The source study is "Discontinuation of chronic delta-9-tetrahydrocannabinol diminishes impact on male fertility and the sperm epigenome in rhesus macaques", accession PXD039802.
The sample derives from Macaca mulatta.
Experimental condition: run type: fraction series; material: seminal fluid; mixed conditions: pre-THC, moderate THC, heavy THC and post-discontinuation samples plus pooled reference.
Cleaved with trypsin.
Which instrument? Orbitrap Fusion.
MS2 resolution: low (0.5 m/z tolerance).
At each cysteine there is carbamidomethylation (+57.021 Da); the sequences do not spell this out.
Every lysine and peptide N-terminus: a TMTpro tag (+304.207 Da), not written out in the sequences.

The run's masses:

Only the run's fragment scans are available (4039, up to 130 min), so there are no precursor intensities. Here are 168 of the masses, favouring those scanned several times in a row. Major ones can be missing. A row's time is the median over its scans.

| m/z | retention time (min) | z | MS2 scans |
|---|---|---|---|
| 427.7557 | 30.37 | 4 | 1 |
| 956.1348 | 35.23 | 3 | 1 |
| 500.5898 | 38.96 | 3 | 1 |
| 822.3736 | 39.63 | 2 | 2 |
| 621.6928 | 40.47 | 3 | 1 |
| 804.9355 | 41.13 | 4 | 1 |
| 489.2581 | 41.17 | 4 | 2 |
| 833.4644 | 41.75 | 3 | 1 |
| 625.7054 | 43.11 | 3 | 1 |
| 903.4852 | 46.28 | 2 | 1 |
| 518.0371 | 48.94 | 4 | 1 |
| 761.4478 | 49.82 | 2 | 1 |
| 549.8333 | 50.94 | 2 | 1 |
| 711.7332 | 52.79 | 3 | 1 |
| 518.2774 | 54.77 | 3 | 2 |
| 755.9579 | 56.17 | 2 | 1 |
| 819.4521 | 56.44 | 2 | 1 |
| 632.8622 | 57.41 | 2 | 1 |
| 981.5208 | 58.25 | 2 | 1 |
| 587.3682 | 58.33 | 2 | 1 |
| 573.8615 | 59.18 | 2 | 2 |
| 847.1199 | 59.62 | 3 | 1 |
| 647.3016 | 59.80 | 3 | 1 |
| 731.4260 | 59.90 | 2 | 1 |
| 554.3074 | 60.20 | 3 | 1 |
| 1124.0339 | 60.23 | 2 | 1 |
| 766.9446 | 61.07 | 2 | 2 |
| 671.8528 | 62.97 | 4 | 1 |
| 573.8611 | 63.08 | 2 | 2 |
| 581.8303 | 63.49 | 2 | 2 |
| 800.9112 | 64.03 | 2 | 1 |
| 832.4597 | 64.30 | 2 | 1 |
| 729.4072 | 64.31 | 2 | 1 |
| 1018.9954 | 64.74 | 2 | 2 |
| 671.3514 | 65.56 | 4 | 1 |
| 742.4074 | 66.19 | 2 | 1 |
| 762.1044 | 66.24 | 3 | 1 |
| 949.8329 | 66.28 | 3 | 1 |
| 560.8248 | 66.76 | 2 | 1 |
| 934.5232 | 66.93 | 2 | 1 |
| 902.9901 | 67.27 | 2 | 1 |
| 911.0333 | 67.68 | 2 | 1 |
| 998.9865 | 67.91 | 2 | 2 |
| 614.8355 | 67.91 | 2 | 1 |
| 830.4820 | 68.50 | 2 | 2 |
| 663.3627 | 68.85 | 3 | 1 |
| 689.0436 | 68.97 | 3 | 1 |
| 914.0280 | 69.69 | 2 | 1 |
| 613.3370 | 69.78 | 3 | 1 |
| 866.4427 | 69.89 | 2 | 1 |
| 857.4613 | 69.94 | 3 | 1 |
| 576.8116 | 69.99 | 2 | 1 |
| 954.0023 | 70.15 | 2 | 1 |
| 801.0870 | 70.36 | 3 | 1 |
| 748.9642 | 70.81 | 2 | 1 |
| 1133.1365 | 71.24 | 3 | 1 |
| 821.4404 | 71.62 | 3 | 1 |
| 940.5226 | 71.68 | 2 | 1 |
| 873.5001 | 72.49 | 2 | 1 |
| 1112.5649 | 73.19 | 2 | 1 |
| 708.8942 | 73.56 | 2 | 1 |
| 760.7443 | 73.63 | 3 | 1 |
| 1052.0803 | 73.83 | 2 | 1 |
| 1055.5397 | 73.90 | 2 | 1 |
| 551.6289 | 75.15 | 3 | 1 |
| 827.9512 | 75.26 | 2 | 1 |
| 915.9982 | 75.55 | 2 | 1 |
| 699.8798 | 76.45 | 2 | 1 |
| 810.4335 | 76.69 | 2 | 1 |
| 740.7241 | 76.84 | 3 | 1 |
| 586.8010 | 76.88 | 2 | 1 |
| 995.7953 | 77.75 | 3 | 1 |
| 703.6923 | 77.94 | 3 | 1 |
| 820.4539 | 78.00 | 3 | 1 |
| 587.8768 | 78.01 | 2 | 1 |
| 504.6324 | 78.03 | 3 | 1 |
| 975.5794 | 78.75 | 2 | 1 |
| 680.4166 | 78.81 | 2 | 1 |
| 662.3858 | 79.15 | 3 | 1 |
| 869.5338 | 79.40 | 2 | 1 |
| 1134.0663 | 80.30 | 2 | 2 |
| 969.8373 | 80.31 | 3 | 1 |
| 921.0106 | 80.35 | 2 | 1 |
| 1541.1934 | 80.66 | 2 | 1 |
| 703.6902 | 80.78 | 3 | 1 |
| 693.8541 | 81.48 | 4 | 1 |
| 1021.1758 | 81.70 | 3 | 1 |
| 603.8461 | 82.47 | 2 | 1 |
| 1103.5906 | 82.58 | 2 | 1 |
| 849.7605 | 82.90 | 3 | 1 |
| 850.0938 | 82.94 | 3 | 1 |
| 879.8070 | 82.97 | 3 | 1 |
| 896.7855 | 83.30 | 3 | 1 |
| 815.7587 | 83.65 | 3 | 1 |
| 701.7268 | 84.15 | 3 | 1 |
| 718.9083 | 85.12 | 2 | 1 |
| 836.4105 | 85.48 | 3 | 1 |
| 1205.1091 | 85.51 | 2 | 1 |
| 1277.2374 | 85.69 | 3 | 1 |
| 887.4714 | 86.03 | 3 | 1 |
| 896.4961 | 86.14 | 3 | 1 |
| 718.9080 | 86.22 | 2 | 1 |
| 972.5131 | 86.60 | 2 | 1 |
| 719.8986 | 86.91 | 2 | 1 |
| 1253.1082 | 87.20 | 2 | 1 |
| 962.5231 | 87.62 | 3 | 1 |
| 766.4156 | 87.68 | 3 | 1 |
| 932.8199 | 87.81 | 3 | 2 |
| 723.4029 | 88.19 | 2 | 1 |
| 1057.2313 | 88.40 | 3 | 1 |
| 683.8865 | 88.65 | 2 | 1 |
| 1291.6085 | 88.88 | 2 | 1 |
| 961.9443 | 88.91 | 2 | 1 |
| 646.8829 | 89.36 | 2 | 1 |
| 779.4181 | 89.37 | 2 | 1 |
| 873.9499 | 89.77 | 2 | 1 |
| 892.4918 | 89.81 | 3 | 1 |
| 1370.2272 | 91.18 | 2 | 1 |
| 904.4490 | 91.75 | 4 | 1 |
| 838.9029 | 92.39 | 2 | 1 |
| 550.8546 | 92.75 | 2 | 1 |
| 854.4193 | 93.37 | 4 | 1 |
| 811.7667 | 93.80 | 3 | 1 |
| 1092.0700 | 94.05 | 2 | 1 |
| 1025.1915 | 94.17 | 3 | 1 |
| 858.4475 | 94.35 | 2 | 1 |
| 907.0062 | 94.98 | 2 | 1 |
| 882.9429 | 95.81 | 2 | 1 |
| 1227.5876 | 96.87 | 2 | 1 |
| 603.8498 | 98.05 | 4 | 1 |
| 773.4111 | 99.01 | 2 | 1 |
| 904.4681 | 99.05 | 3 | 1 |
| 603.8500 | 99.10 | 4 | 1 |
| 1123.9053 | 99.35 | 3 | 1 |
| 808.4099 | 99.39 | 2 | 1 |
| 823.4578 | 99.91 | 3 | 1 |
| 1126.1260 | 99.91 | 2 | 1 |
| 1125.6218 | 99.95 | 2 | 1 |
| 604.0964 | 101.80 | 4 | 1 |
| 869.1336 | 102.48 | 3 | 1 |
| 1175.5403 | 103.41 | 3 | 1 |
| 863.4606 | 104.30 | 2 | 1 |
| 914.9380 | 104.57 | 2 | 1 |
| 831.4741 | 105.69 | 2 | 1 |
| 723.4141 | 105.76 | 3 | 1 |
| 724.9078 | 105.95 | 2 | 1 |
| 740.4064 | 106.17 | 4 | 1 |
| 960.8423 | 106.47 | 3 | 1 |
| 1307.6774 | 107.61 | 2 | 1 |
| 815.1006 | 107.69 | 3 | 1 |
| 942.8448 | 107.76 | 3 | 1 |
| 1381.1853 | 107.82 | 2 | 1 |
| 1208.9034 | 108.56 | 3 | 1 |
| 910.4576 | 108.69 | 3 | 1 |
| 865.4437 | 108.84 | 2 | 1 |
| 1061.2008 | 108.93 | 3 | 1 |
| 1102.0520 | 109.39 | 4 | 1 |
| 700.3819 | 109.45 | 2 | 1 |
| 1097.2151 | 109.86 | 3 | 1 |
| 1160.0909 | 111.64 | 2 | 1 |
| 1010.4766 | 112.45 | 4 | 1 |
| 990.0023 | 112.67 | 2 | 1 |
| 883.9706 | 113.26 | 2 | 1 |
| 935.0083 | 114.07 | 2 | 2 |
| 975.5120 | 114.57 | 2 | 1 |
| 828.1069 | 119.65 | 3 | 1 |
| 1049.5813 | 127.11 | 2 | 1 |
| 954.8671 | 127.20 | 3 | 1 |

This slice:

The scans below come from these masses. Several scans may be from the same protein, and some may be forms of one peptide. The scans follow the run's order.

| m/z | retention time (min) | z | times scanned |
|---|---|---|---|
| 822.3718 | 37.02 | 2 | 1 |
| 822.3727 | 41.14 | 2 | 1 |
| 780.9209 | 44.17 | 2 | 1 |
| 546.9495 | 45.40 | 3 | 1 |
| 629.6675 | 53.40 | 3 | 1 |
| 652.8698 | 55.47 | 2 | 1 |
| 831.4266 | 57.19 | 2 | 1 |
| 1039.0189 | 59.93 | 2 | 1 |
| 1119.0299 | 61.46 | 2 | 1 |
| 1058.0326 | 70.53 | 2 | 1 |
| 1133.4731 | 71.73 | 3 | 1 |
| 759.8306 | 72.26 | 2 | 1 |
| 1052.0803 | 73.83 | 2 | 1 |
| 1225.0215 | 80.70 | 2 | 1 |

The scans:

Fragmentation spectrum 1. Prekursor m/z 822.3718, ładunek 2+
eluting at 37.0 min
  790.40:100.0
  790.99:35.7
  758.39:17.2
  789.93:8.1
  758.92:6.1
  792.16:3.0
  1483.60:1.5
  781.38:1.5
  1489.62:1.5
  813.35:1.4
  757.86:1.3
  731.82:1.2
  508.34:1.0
Assignment: CCM(+15.99)GM(+15.99)CGK - 0.60
Protein: WAP four-disulfide core domain protein 5 (SLPI, A0A5F7ZQ54), if the peptide is right
Annotation:
ion	m/z
y2	508.34

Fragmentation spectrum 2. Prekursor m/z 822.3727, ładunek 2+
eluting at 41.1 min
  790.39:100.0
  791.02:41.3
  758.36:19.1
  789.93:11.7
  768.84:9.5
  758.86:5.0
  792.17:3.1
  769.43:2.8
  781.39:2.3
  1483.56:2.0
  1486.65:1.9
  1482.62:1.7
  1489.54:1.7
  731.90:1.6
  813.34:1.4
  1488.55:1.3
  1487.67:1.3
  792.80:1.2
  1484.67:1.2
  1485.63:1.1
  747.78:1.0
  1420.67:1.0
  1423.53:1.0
Assignment: CCM(+15.99)GM(+15.99)CGK - 0.60
Protein: WAP four-disulfide core domain protein 5 (SLPI, A0A5F7ZQ54), if the peptide is right
Annotation: nothing assigned

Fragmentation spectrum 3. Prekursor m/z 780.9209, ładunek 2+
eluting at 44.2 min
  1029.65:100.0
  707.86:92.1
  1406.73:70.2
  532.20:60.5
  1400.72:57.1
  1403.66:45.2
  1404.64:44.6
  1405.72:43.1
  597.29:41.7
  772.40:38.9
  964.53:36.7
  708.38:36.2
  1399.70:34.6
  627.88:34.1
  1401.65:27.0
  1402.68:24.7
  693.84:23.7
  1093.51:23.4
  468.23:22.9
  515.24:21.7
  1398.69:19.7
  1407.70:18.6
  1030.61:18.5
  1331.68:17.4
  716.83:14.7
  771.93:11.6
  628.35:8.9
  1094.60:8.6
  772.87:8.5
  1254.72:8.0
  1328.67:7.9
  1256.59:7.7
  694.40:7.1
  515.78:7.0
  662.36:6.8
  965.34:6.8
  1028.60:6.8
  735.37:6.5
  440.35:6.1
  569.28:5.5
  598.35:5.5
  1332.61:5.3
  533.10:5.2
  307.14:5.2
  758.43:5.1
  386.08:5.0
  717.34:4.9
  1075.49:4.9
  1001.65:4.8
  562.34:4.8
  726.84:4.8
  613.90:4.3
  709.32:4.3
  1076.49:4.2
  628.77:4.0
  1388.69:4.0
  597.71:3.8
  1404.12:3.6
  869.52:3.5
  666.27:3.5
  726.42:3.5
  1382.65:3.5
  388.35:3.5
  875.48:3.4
Assignment: YEKPQCQ - 0.95
Protein: WAP four-disulfide core domain protein 5 (SLPI, A0A5F7ZQ54)
Annotation:
ion	m/z
b3	1029.65
b6^2	707.86
y4	532.20
b2	597.29
y5	964.53
b5^2	627.88
y6	1093.51
b1	468.23
y4-17	515.24
b3 iso1	1030.61
prec-18^2	771.93
y6 iso1	1094.60
b5	1254.72
y5 iso1	965.34
a1	440.35
a2	569.28
y4 iso1	533.10
y2	307.14
y6-18	1075.49
a3	1001.65

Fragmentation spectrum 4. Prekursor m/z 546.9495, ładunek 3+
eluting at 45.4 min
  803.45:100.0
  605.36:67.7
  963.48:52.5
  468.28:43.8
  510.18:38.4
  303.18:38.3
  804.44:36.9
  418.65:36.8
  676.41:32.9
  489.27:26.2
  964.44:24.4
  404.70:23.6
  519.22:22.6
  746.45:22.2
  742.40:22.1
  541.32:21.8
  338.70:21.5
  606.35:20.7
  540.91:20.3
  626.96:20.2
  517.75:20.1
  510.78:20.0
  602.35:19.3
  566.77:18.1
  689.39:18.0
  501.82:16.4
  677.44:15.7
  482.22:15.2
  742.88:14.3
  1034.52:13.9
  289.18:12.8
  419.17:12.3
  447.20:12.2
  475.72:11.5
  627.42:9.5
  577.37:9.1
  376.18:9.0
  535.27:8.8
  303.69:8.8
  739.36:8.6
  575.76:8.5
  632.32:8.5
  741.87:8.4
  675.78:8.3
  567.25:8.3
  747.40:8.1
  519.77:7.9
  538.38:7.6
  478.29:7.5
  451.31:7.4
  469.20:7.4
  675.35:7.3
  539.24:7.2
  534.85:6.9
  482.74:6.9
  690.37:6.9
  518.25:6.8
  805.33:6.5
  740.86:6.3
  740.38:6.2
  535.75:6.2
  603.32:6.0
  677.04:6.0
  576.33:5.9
Assignment: YHACGGSLLNSR - 0.99
Protein: Acrosin (ACR, F7G426)
Annotation:
ion	m/z
y8	803.45
b2	605.36
y9	963.48
b1	468.28
b7-18^2	510.18
b2^2	303.18
y8 iso1	804.44
b4^2	418.65
b3	676.41
y4	489.27
y9 iso1	964.44
b7^2	519.22
y7	746.45
b3^2	338.70
b2 iso1	606.35
prec-18^3	540.91
y10^2	517.75
y5	602.35
b8-18^2	566.77
y6 or b10^2	689.39
y9^2	482.22
y10	1034.52
b5^2	447.20
b6^2	475.72
a2	577.37
y3	376.18
b8^2	575.76
b9^2	632.32
y7 iso1	747.40
b1 iso1	469.20
y5 iso1	603.32

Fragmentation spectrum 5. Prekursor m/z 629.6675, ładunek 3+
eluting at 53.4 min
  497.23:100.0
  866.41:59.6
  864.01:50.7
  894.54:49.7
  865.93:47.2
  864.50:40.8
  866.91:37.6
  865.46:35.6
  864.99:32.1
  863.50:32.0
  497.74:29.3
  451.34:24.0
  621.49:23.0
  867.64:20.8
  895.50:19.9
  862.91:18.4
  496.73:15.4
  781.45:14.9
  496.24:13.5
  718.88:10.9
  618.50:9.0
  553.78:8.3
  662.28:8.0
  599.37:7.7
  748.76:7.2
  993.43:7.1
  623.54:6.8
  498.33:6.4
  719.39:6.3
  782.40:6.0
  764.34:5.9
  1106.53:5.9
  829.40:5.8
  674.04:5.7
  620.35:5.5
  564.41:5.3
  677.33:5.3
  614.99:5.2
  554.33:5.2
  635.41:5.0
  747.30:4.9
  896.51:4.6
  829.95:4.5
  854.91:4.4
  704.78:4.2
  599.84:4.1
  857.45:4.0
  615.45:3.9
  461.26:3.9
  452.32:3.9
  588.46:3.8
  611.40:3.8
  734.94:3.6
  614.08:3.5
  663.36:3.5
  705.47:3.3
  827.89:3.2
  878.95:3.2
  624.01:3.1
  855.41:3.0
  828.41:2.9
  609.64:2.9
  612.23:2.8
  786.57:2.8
Assignment: RCCPDICGIK - 0.99
Protein: WAP four-disulfide core domain protein 5 (SLPI, A0A5F7ZQ54)
Annotation:
ion	m/z
b5^2	497.23
y5	894.54
y1	451.34
y3	621.49
y5 iso1	895.50
y4 or b3	781.45
y6-18^2	496.24
b9^2	718.88
b6^2 or y7^2	553.78
b5	993.43
b6	1106.53
y2	564.41
b1	461.26
y1 iso1	452.32

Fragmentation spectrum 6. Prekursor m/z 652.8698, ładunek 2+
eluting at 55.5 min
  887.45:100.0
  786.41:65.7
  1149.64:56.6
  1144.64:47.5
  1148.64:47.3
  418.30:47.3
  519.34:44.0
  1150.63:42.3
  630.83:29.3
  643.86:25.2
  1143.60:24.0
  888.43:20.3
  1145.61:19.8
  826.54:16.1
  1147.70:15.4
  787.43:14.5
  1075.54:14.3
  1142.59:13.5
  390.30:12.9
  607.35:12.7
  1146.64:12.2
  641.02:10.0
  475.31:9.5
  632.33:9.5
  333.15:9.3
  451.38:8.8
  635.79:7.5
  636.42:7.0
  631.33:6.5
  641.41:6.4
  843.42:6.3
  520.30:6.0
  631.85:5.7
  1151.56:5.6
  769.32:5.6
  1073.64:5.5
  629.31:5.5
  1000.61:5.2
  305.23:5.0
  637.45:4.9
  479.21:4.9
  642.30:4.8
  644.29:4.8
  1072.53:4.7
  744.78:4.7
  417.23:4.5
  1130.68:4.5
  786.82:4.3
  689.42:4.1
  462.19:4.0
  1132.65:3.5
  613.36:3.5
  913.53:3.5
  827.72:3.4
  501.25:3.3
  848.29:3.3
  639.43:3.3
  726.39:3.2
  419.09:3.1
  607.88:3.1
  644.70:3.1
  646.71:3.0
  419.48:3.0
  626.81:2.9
Assignment: ITPPISCGR - 0.99
Protein: Acrosin (ACR, F7G426)
Annotation:
ion	m/z
y8	887.45
y7	786.41
b1	418.30
b2	519.34
prec-18^2	643.86
y8 iso1	888.43
b5	826.54
a1	390.30
b2 iso1	520.30
y7-17	769.32
b7	1073.64
y4	479.21
b8	1130.68
y6	689.42
y4-17	462.19
b6	913.53
b5 iso1	827.72
b2-18	501.25

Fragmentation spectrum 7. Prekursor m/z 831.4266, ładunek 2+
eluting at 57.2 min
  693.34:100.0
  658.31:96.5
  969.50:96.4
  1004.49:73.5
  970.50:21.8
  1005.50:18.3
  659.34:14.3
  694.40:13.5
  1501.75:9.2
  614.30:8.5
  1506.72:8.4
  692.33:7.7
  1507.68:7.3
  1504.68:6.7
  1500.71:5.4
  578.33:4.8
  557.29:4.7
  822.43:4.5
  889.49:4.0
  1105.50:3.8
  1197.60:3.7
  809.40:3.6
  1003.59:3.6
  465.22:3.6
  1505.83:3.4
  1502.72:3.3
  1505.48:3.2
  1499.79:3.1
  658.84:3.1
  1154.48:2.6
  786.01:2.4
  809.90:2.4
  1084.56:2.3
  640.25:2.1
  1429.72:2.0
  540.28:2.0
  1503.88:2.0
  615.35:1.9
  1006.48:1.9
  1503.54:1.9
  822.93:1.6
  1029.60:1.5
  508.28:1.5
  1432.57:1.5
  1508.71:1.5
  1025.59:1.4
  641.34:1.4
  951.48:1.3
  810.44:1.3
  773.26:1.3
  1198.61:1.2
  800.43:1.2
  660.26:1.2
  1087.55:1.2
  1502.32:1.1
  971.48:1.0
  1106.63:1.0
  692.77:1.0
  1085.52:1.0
Assignment: CLDPVDTPSPTR - 0.99
Protein: WAP four-disulfide core domain protein 5 (SLPI, A0A5F7ZQ54)
Annotation:
ion	m/z
b3	693.34
y6	658.31
y9	969.50
b6	1004.49
y9 iso1	970.50
b6 iso1	1005.50
b3 iso1	694.40
b2	578.33
y5	557.29
prec-18^2	822.43
b5	889.49
b7	1105.50
y11	1197.60
b1	465.22
y10	1084.56
y6-18	640.25
y11 iso1	1198.61
b7-18	1087.55
b7 iso1	1106.63
y10 iso1	1085.52

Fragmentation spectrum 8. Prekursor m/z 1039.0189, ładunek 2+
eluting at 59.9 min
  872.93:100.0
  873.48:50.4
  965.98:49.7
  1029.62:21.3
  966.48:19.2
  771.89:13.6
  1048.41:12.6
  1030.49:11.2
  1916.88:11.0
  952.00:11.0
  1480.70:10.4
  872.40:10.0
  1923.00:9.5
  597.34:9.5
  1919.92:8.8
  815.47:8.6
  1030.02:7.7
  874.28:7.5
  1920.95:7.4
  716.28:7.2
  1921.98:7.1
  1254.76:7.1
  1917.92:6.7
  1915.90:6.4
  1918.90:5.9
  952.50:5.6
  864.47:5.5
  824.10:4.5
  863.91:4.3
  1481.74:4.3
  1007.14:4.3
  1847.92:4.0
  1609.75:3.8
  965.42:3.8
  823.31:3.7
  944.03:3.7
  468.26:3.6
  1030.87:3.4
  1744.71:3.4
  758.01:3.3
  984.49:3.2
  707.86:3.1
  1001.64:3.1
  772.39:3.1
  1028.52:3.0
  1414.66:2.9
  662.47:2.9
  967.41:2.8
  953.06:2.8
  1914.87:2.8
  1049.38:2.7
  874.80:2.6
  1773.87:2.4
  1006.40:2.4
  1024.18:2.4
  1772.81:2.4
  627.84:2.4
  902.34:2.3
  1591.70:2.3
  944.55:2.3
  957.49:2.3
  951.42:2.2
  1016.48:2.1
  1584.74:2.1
Compared with scan 3, the neutral mass is about 516.20 Da heavier. Recurring here: scan 3's b1, b2, b3 and b5. Shifted by that mass, divided by the ion's charge: that scan's b6^2 to 965.98 (b10^2 here), y2 to 823.31 (y6 here), y4 to 1048.41 (y8 here), y5 to 1480.70 (y9 here), y6 to 1609.75 (y10 here).
Assignment: YEKPQCQSDWQ - 0.99
Protein: WAP four-disulfide core domain protein 5 (SLPI, A0A5F7ZQ54)
Annotation:
ion	m/z
b9^2	872.93
b10^2	965.98
b3	1029.62
b7^2	771.89
y8	1048.41
y9	1480.70
b2	597.34
b8^2	815.47
prec-18^2	1030.02
b5	1254.76
y9 iso1	1481.74
y10	1609.75
y6	823.31
b1	468.26
a3	1001.64
b6	1414.66
y8 iso1	1049.38
y10-18	1591.70
y7	951.42

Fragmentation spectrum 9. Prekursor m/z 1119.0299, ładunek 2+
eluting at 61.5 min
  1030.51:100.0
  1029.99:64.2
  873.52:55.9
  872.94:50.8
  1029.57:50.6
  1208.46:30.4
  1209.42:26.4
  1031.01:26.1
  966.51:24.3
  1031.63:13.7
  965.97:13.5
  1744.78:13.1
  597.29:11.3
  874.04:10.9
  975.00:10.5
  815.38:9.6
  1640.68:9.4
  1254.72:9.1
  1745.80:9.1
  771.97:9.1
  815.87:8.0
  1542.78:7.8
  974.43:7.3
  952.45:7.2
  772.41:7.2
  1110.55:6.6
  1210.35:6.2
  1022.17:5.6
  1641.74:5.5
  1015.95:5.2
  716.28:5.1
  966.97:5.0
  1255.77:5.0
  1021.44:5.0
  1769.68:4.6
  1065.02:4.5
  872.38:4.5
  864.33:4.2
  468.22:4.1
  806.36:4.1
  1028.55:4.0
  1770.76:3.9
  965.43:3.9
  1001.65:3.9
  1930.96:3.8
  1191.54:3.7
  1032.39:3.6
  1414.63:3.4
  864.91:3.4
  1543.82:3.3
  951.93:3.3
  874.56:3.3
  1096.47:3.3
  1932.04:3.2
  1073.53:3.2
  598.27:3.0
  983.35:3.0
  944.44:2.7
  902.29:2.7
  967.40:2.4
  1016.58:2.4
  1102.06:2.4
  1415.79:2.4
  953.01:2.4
Compared with scan 8, the neutral mass is about 160.02 Da heavier. Recurring here: that scan's b2, b3, b5, b6, b7^2, b8^2, b9^2 and b10^2. Shifted by that mass: scan 8's y6 to 983.35 (y7 here), y8 to 1208.46 (y9 here), y9 to 1640.68 (y10 here), y10 to 1769.68 (y11 here).
Assignment: YEKPQCQSDWQC - 0.99
Protein: WAP four-disulfide core domain protein 5 (SLPI, A0A5F7ZQ54)
Annotation:
ion	m/z
b11^2	1030.51
b9^2	872.94
b3	1029.57
y9	1208.46
y9 iso1	1209.42
b10^2	965.97
b9	1744.78
b2	597.29
b8^2	815.38
y10	1640.68
b5	1254.72
b9 iso1	1745.80
b7^2	771.97
b7	1542.78
y10 iso1	1641.74
b5 iso1	1255.77
y11	1769.68
b1	468.22
y11 iso1	1770.76
a3	1001.65
b10	1930.96
b6	1414.63
b7 iso1	1543.82
b10 iso1	1932.04
b2 iso1	598.27
y7	983.35
b6 iso1	1415.79

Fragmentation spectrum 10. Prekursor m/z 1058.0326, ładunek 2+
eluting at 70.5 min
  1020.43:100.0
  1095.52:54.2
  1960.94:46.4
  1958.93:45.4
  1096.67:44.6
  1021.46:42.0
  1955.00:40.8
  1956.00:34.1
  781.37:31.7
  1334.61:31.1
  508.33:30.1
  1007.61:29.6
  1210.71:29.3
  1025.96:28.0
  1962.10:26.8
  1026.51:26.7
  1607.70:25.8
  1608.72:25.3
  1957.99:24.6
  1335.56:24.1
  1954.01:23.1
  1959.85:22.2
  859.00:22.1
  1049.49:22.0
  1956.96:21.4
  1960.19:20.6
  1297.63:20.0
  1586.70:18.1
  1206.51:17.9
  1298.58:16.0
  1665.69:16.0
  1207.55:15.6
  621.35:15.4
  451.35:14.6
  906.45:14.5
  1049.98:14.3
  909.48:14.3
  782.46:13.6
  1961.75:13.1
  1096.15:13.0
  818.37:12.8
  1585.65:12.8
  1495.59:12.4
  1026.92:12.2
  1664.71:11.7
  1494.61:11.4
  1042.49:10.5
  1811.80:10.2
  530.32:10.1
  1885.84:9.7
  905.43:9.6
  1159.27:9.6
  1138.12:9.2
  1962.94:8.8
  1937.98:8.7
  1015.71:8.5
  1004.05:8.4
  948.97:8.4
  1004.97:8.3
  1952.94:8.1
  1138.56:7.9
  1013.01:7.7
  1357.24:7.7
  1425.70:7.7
Assignment: PQCQSDWQCLGK - 0.99
Protein: WAP four-disulfide core domain protein 5 (SLPI, A0A5F7ZQ54)
Annotation:
ion	m/z
b6	1020.43
y6	1095.52
b6 iso1	1021.46
y4	781.37
b8	1334.61
y2	508.33
y7	1210.71
b10	1607.70
b10 iso1	1608.72
b8 iso1	1335.56
y8	1297.63
b7	1206.51
y8 iso1	1298.58
b7 iso1	1207.55
y3	621.35
y1	451.35
y5	909.48
y4 iso1	782.46
b4	818.37
y10	1585.65
b9 iso1	1495.59
b11	1664.71
b9	1494.61
b2	530.32
b5	905.43
y9	1425.70

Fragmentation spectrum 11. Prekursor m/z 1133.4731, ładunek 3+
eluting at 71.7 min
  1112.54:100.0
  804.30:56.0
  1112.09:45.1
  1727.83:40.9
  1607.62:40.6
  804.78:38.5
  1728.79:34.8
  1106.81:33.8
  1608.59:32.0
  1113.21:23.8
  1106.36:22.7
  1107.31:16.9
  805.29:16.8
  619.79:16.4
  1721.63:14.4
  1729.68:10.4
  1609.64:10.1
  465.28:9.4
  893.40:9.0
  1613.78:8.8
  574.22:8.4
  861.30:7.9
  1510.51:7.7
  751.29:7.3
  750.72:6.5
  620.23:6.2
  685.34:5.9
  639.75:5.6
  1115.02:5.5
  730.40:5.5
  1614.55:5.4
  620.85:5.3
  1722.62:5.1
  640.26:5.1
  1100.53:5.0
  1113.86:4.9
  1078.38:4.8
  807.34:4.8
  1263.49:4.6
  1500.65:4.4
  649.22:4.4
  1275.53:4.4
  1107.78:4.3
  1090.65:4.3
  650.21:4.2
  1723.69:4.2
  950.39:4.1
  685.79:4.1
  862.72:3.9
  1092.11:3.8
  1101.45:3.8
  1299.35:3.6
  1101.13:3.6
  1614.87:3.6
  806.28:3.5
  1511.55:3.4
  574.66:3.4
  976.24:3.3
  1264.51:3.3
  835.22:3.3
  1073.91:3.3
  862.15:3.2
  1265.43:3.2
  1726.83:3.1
Assignment: CPPAYGQCMMLNPPNYCEM(+15.99)DGQCER - 0.90
Protein: WAP four-disulfide core domain protein 5 (SLPI, A0A5F7ZQ54)
Annotation:
ion	m/z
b12	1727.83
b12 iso1	1728.79
b8^2	619.79
b1	465.28
b11	1613.78
y4-18	574.22
b4	730.40
b7	1078.38
b10	1500.65
y5	649.22

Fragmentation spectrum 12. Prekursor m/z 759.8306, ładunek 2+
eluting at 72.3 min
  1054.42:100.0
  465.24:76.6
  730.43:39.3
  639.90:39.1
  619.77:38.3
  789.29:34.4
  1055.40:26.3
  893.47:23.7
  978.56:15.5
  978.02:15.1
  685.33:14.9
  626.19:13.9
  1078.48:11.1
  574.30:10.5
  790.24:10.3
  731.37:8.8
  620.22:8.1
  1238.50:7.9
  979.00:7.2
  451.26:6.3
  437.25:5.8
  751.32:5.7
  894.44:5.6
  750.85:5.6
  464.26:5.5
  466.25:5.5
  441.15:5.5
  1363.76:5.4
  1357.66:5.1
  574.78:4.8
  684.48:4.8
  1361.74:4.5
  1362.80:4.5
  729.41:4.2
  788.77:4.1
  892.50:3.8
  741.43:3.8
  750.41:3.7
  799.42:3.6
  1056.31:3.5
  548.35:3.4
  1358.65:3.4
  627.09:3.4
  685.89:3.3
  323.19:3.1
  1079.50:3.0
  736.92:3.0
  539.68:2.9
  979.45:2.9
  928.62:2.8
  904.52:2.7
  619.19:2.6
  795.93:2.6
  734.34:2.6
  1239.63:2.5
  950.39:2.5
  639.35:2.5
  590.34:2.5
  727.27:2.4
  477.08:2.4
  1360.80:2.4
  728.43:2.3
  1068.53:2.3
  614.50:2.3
Against scan 11, this peptide measures about 1879.75 Da lighter. Recurring here: scan 11's b1, b4 and b7.
Assignment: CPPAYGQCMM - 0.99
Protein: WAP four-disulfide core domain protein 5 (SLPI, A0A5F7ZQ54)
Annotation:
ion	m/z
y9	1054.42
b1	465.24
b4	730.43
y6	789.29
y9 iso1	1055.40
b5	893.47
y5	626.19
b7	1078.48
y6 iso1	790.24
b4 iso1	731.37
b8	1238.50
a1	437.25
b5 iso1	894.44
prec-18^2	750.85
b1 iso1	466.25
y3	441.15
y5 iso1	627.09
b7 iso1	1079.50
b8 iso1	1239.63
b6	950.39

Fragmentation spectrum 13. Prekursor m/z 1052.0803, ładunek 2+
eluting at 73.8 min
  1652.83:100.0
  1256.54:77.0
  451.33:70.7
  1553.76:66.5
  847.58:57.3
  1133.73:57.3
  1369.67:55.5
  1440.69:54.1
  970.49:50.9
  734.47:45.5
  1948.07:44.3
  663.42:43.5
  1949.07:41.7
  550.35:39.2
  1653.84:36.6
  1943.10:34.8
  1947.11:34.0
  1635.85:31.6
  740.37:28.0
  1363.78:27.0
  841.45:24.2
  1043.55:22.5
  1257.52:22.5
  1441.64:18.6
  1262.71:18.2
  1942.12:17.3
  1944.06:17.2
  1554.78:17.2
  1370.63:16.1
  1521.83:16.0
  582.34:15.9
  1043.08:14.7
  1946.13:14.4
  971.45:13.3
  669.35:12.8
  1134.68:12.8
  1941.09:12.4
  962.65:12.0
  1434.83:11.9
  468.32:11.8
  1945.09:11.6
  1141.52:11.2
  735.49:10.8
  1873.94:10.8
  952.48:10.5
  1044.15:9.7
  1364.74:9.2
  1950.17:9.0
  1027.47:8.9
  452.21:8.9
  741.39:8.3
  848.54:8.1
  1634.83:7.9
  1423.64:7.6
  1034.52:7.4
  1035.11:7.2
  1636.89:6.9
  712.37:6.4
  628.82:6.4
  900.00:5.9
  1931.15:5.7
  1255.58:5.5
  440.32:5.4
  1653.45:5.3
Assignment: YNSATEGNDIALVK - 0.99
Protein: Acrosin (ACR, F7G426)
Annotation:
ion	m/z
b13	1652.83
b9	1256.54
y1	451.33
b12	1553.76
y5	847.58
y8	1133.73
b10	1369.67
b11	1440.69
b6	970.49
y4	734.47
y3	663.42
y2	550.35
y13	1635.85
b4	740.37
y10	1363.78
b5	841.45
b9 iso1	1257.52
b11 iso1	1441.64
y9	1262.71
b12 iso1	1554.78
b10 iso1	1370.63
y12	1521.83
b2	582.34
prec-18^2	1043.08
b6 iso1	971.45
b3	669.35
y8 iso1	1134.68
y6	962.65
y11	1434.83
b1	468.32
b8	1141.52
y4 iso1	735.49
b6-18	952.48
y10 iso1	1364.74
b7	1027.47
y1 iso1	452.21
b4 iso1	741.39
y5 iso1	848.54
b13-18	1634.83
b11-17	1423.64
y13 iso1	1636.89
a4	712.37
a1	440.32

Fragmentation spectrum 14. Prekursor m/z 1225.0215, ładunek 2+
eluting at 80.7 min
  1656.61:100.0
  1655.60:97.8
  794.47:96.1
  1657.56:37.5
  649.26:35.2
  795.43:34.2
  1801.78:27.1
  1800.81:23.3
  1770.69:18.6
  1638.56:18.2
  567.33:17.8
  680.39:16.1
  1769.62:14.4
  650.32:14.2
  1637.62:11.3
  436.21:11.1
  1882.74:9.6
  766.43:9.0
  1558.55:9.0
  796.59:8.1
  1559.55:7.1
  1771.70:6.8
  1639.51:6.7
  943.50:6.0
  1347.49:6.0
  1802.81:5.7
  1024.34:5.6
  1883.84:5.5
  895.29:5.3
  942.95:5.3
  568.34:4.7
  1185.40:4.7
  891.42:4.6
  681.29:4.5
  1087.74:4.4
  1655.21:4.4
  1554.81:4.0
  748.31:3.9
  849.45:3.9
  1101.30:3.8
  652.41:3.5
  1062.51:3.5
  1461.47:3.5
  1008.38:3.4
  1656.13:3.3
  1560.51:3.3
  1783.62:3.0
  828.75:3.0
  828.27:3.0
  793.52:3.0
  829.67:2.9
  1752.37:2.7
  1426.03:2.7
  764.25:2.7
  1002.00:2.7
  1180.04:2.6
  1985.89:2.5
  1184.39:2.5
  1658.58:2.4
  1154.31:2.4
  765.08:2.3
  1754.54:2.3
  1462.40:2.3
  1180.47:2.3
Assignment: MMLNPPNYCEMDGQCER - 0.99
Protein: WAP four-disulfide core domain protein 5 (SLPI, A0A5F7ZQ54)
Annotation:
ion	m/z
y13	1655.60
b4	794.47
y5	649.26
b4 iso1	795.43
b12 iso1	1801.78
b12	1800.81
y14 iso1	1770.69
y13-17	1638.56
b2	567.33
b3	680.39
y14	1769.62
y5 iso1	650.32
y13-18	1637.62
b1	436.21
y15	1882.74
a4	766.43
y12	1558.55
y12 iso1	1559.55
y13-17 iso1	1639.51
y10	1347.49
y8	1024.34
y15 iso1	1883.84
y7	895.29
b2 iso1	568.34
b5	891.42
b3 iso1	681.29
b10	1554.81
a3	652.41
y11	1461.47
y13^2	828.27
y6	764.25
b14	1985.89
y9	1184.39
y11 iso1	1462.40

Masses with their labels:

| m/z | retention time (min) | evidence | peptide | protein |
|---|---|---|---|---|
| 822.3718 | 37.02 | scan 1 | CCM(+15.99)GM(+15.99)CGK (uncertain) | SLPI, if the peptide is right |
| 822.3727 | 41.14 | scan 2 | CCM(+15.99)GM(+15.99)CGK (uncertain) | SLPI, if the peptide is right |
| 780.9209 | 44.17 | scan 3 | YEKPQCQ | SLPI |
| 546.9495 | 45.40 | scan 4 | YHACGGSLLNSR | ACR |
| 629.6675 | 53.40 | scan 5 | RCCPDICGIK | SLPI |
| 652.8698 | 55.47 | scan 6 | ITPPISCGR | ACR |
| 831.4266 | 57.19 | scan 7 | CLDPVDTPSPTR | SLPI |
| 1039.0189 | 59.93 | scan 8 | YEKPQCQSDWQ | SLPI |
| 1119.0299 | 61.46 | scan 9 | YEKPQCQSDWQC | SLPI |
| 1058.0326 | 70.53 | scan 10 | PQCQSDWQCLGK | SLPI |
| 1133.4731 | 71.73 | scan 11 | CPPAYGQCMMLNPPNYCEM(+15.99)DGQCER | SLPI |
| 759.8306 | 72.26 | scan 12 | CPPAYGQCMM | SLPI |
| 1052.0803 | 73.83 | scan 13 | YNSATEGNDIALVK | ACR |
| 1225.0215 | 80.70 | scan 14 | MMLNPPNYCEMDGQCER | SLPI |

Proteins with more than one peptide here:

- Scans 3, 5, 7, 8, 9, 10, 11, 12 and 14: 9 peptides of WAP four-disulfide core domain protein 5 (SLPI, A0A5F7ZQ54). These scans cover residues 46-60, 62-83 and 89-113 of its 132 residues. Scans 1 and 2 may belong here too.
- Scans 4, 6 and 13: 3 peptides of Acrosin (ACR, F7G426). These scans cover residues 70-81 and 134-156 of its 419 residues.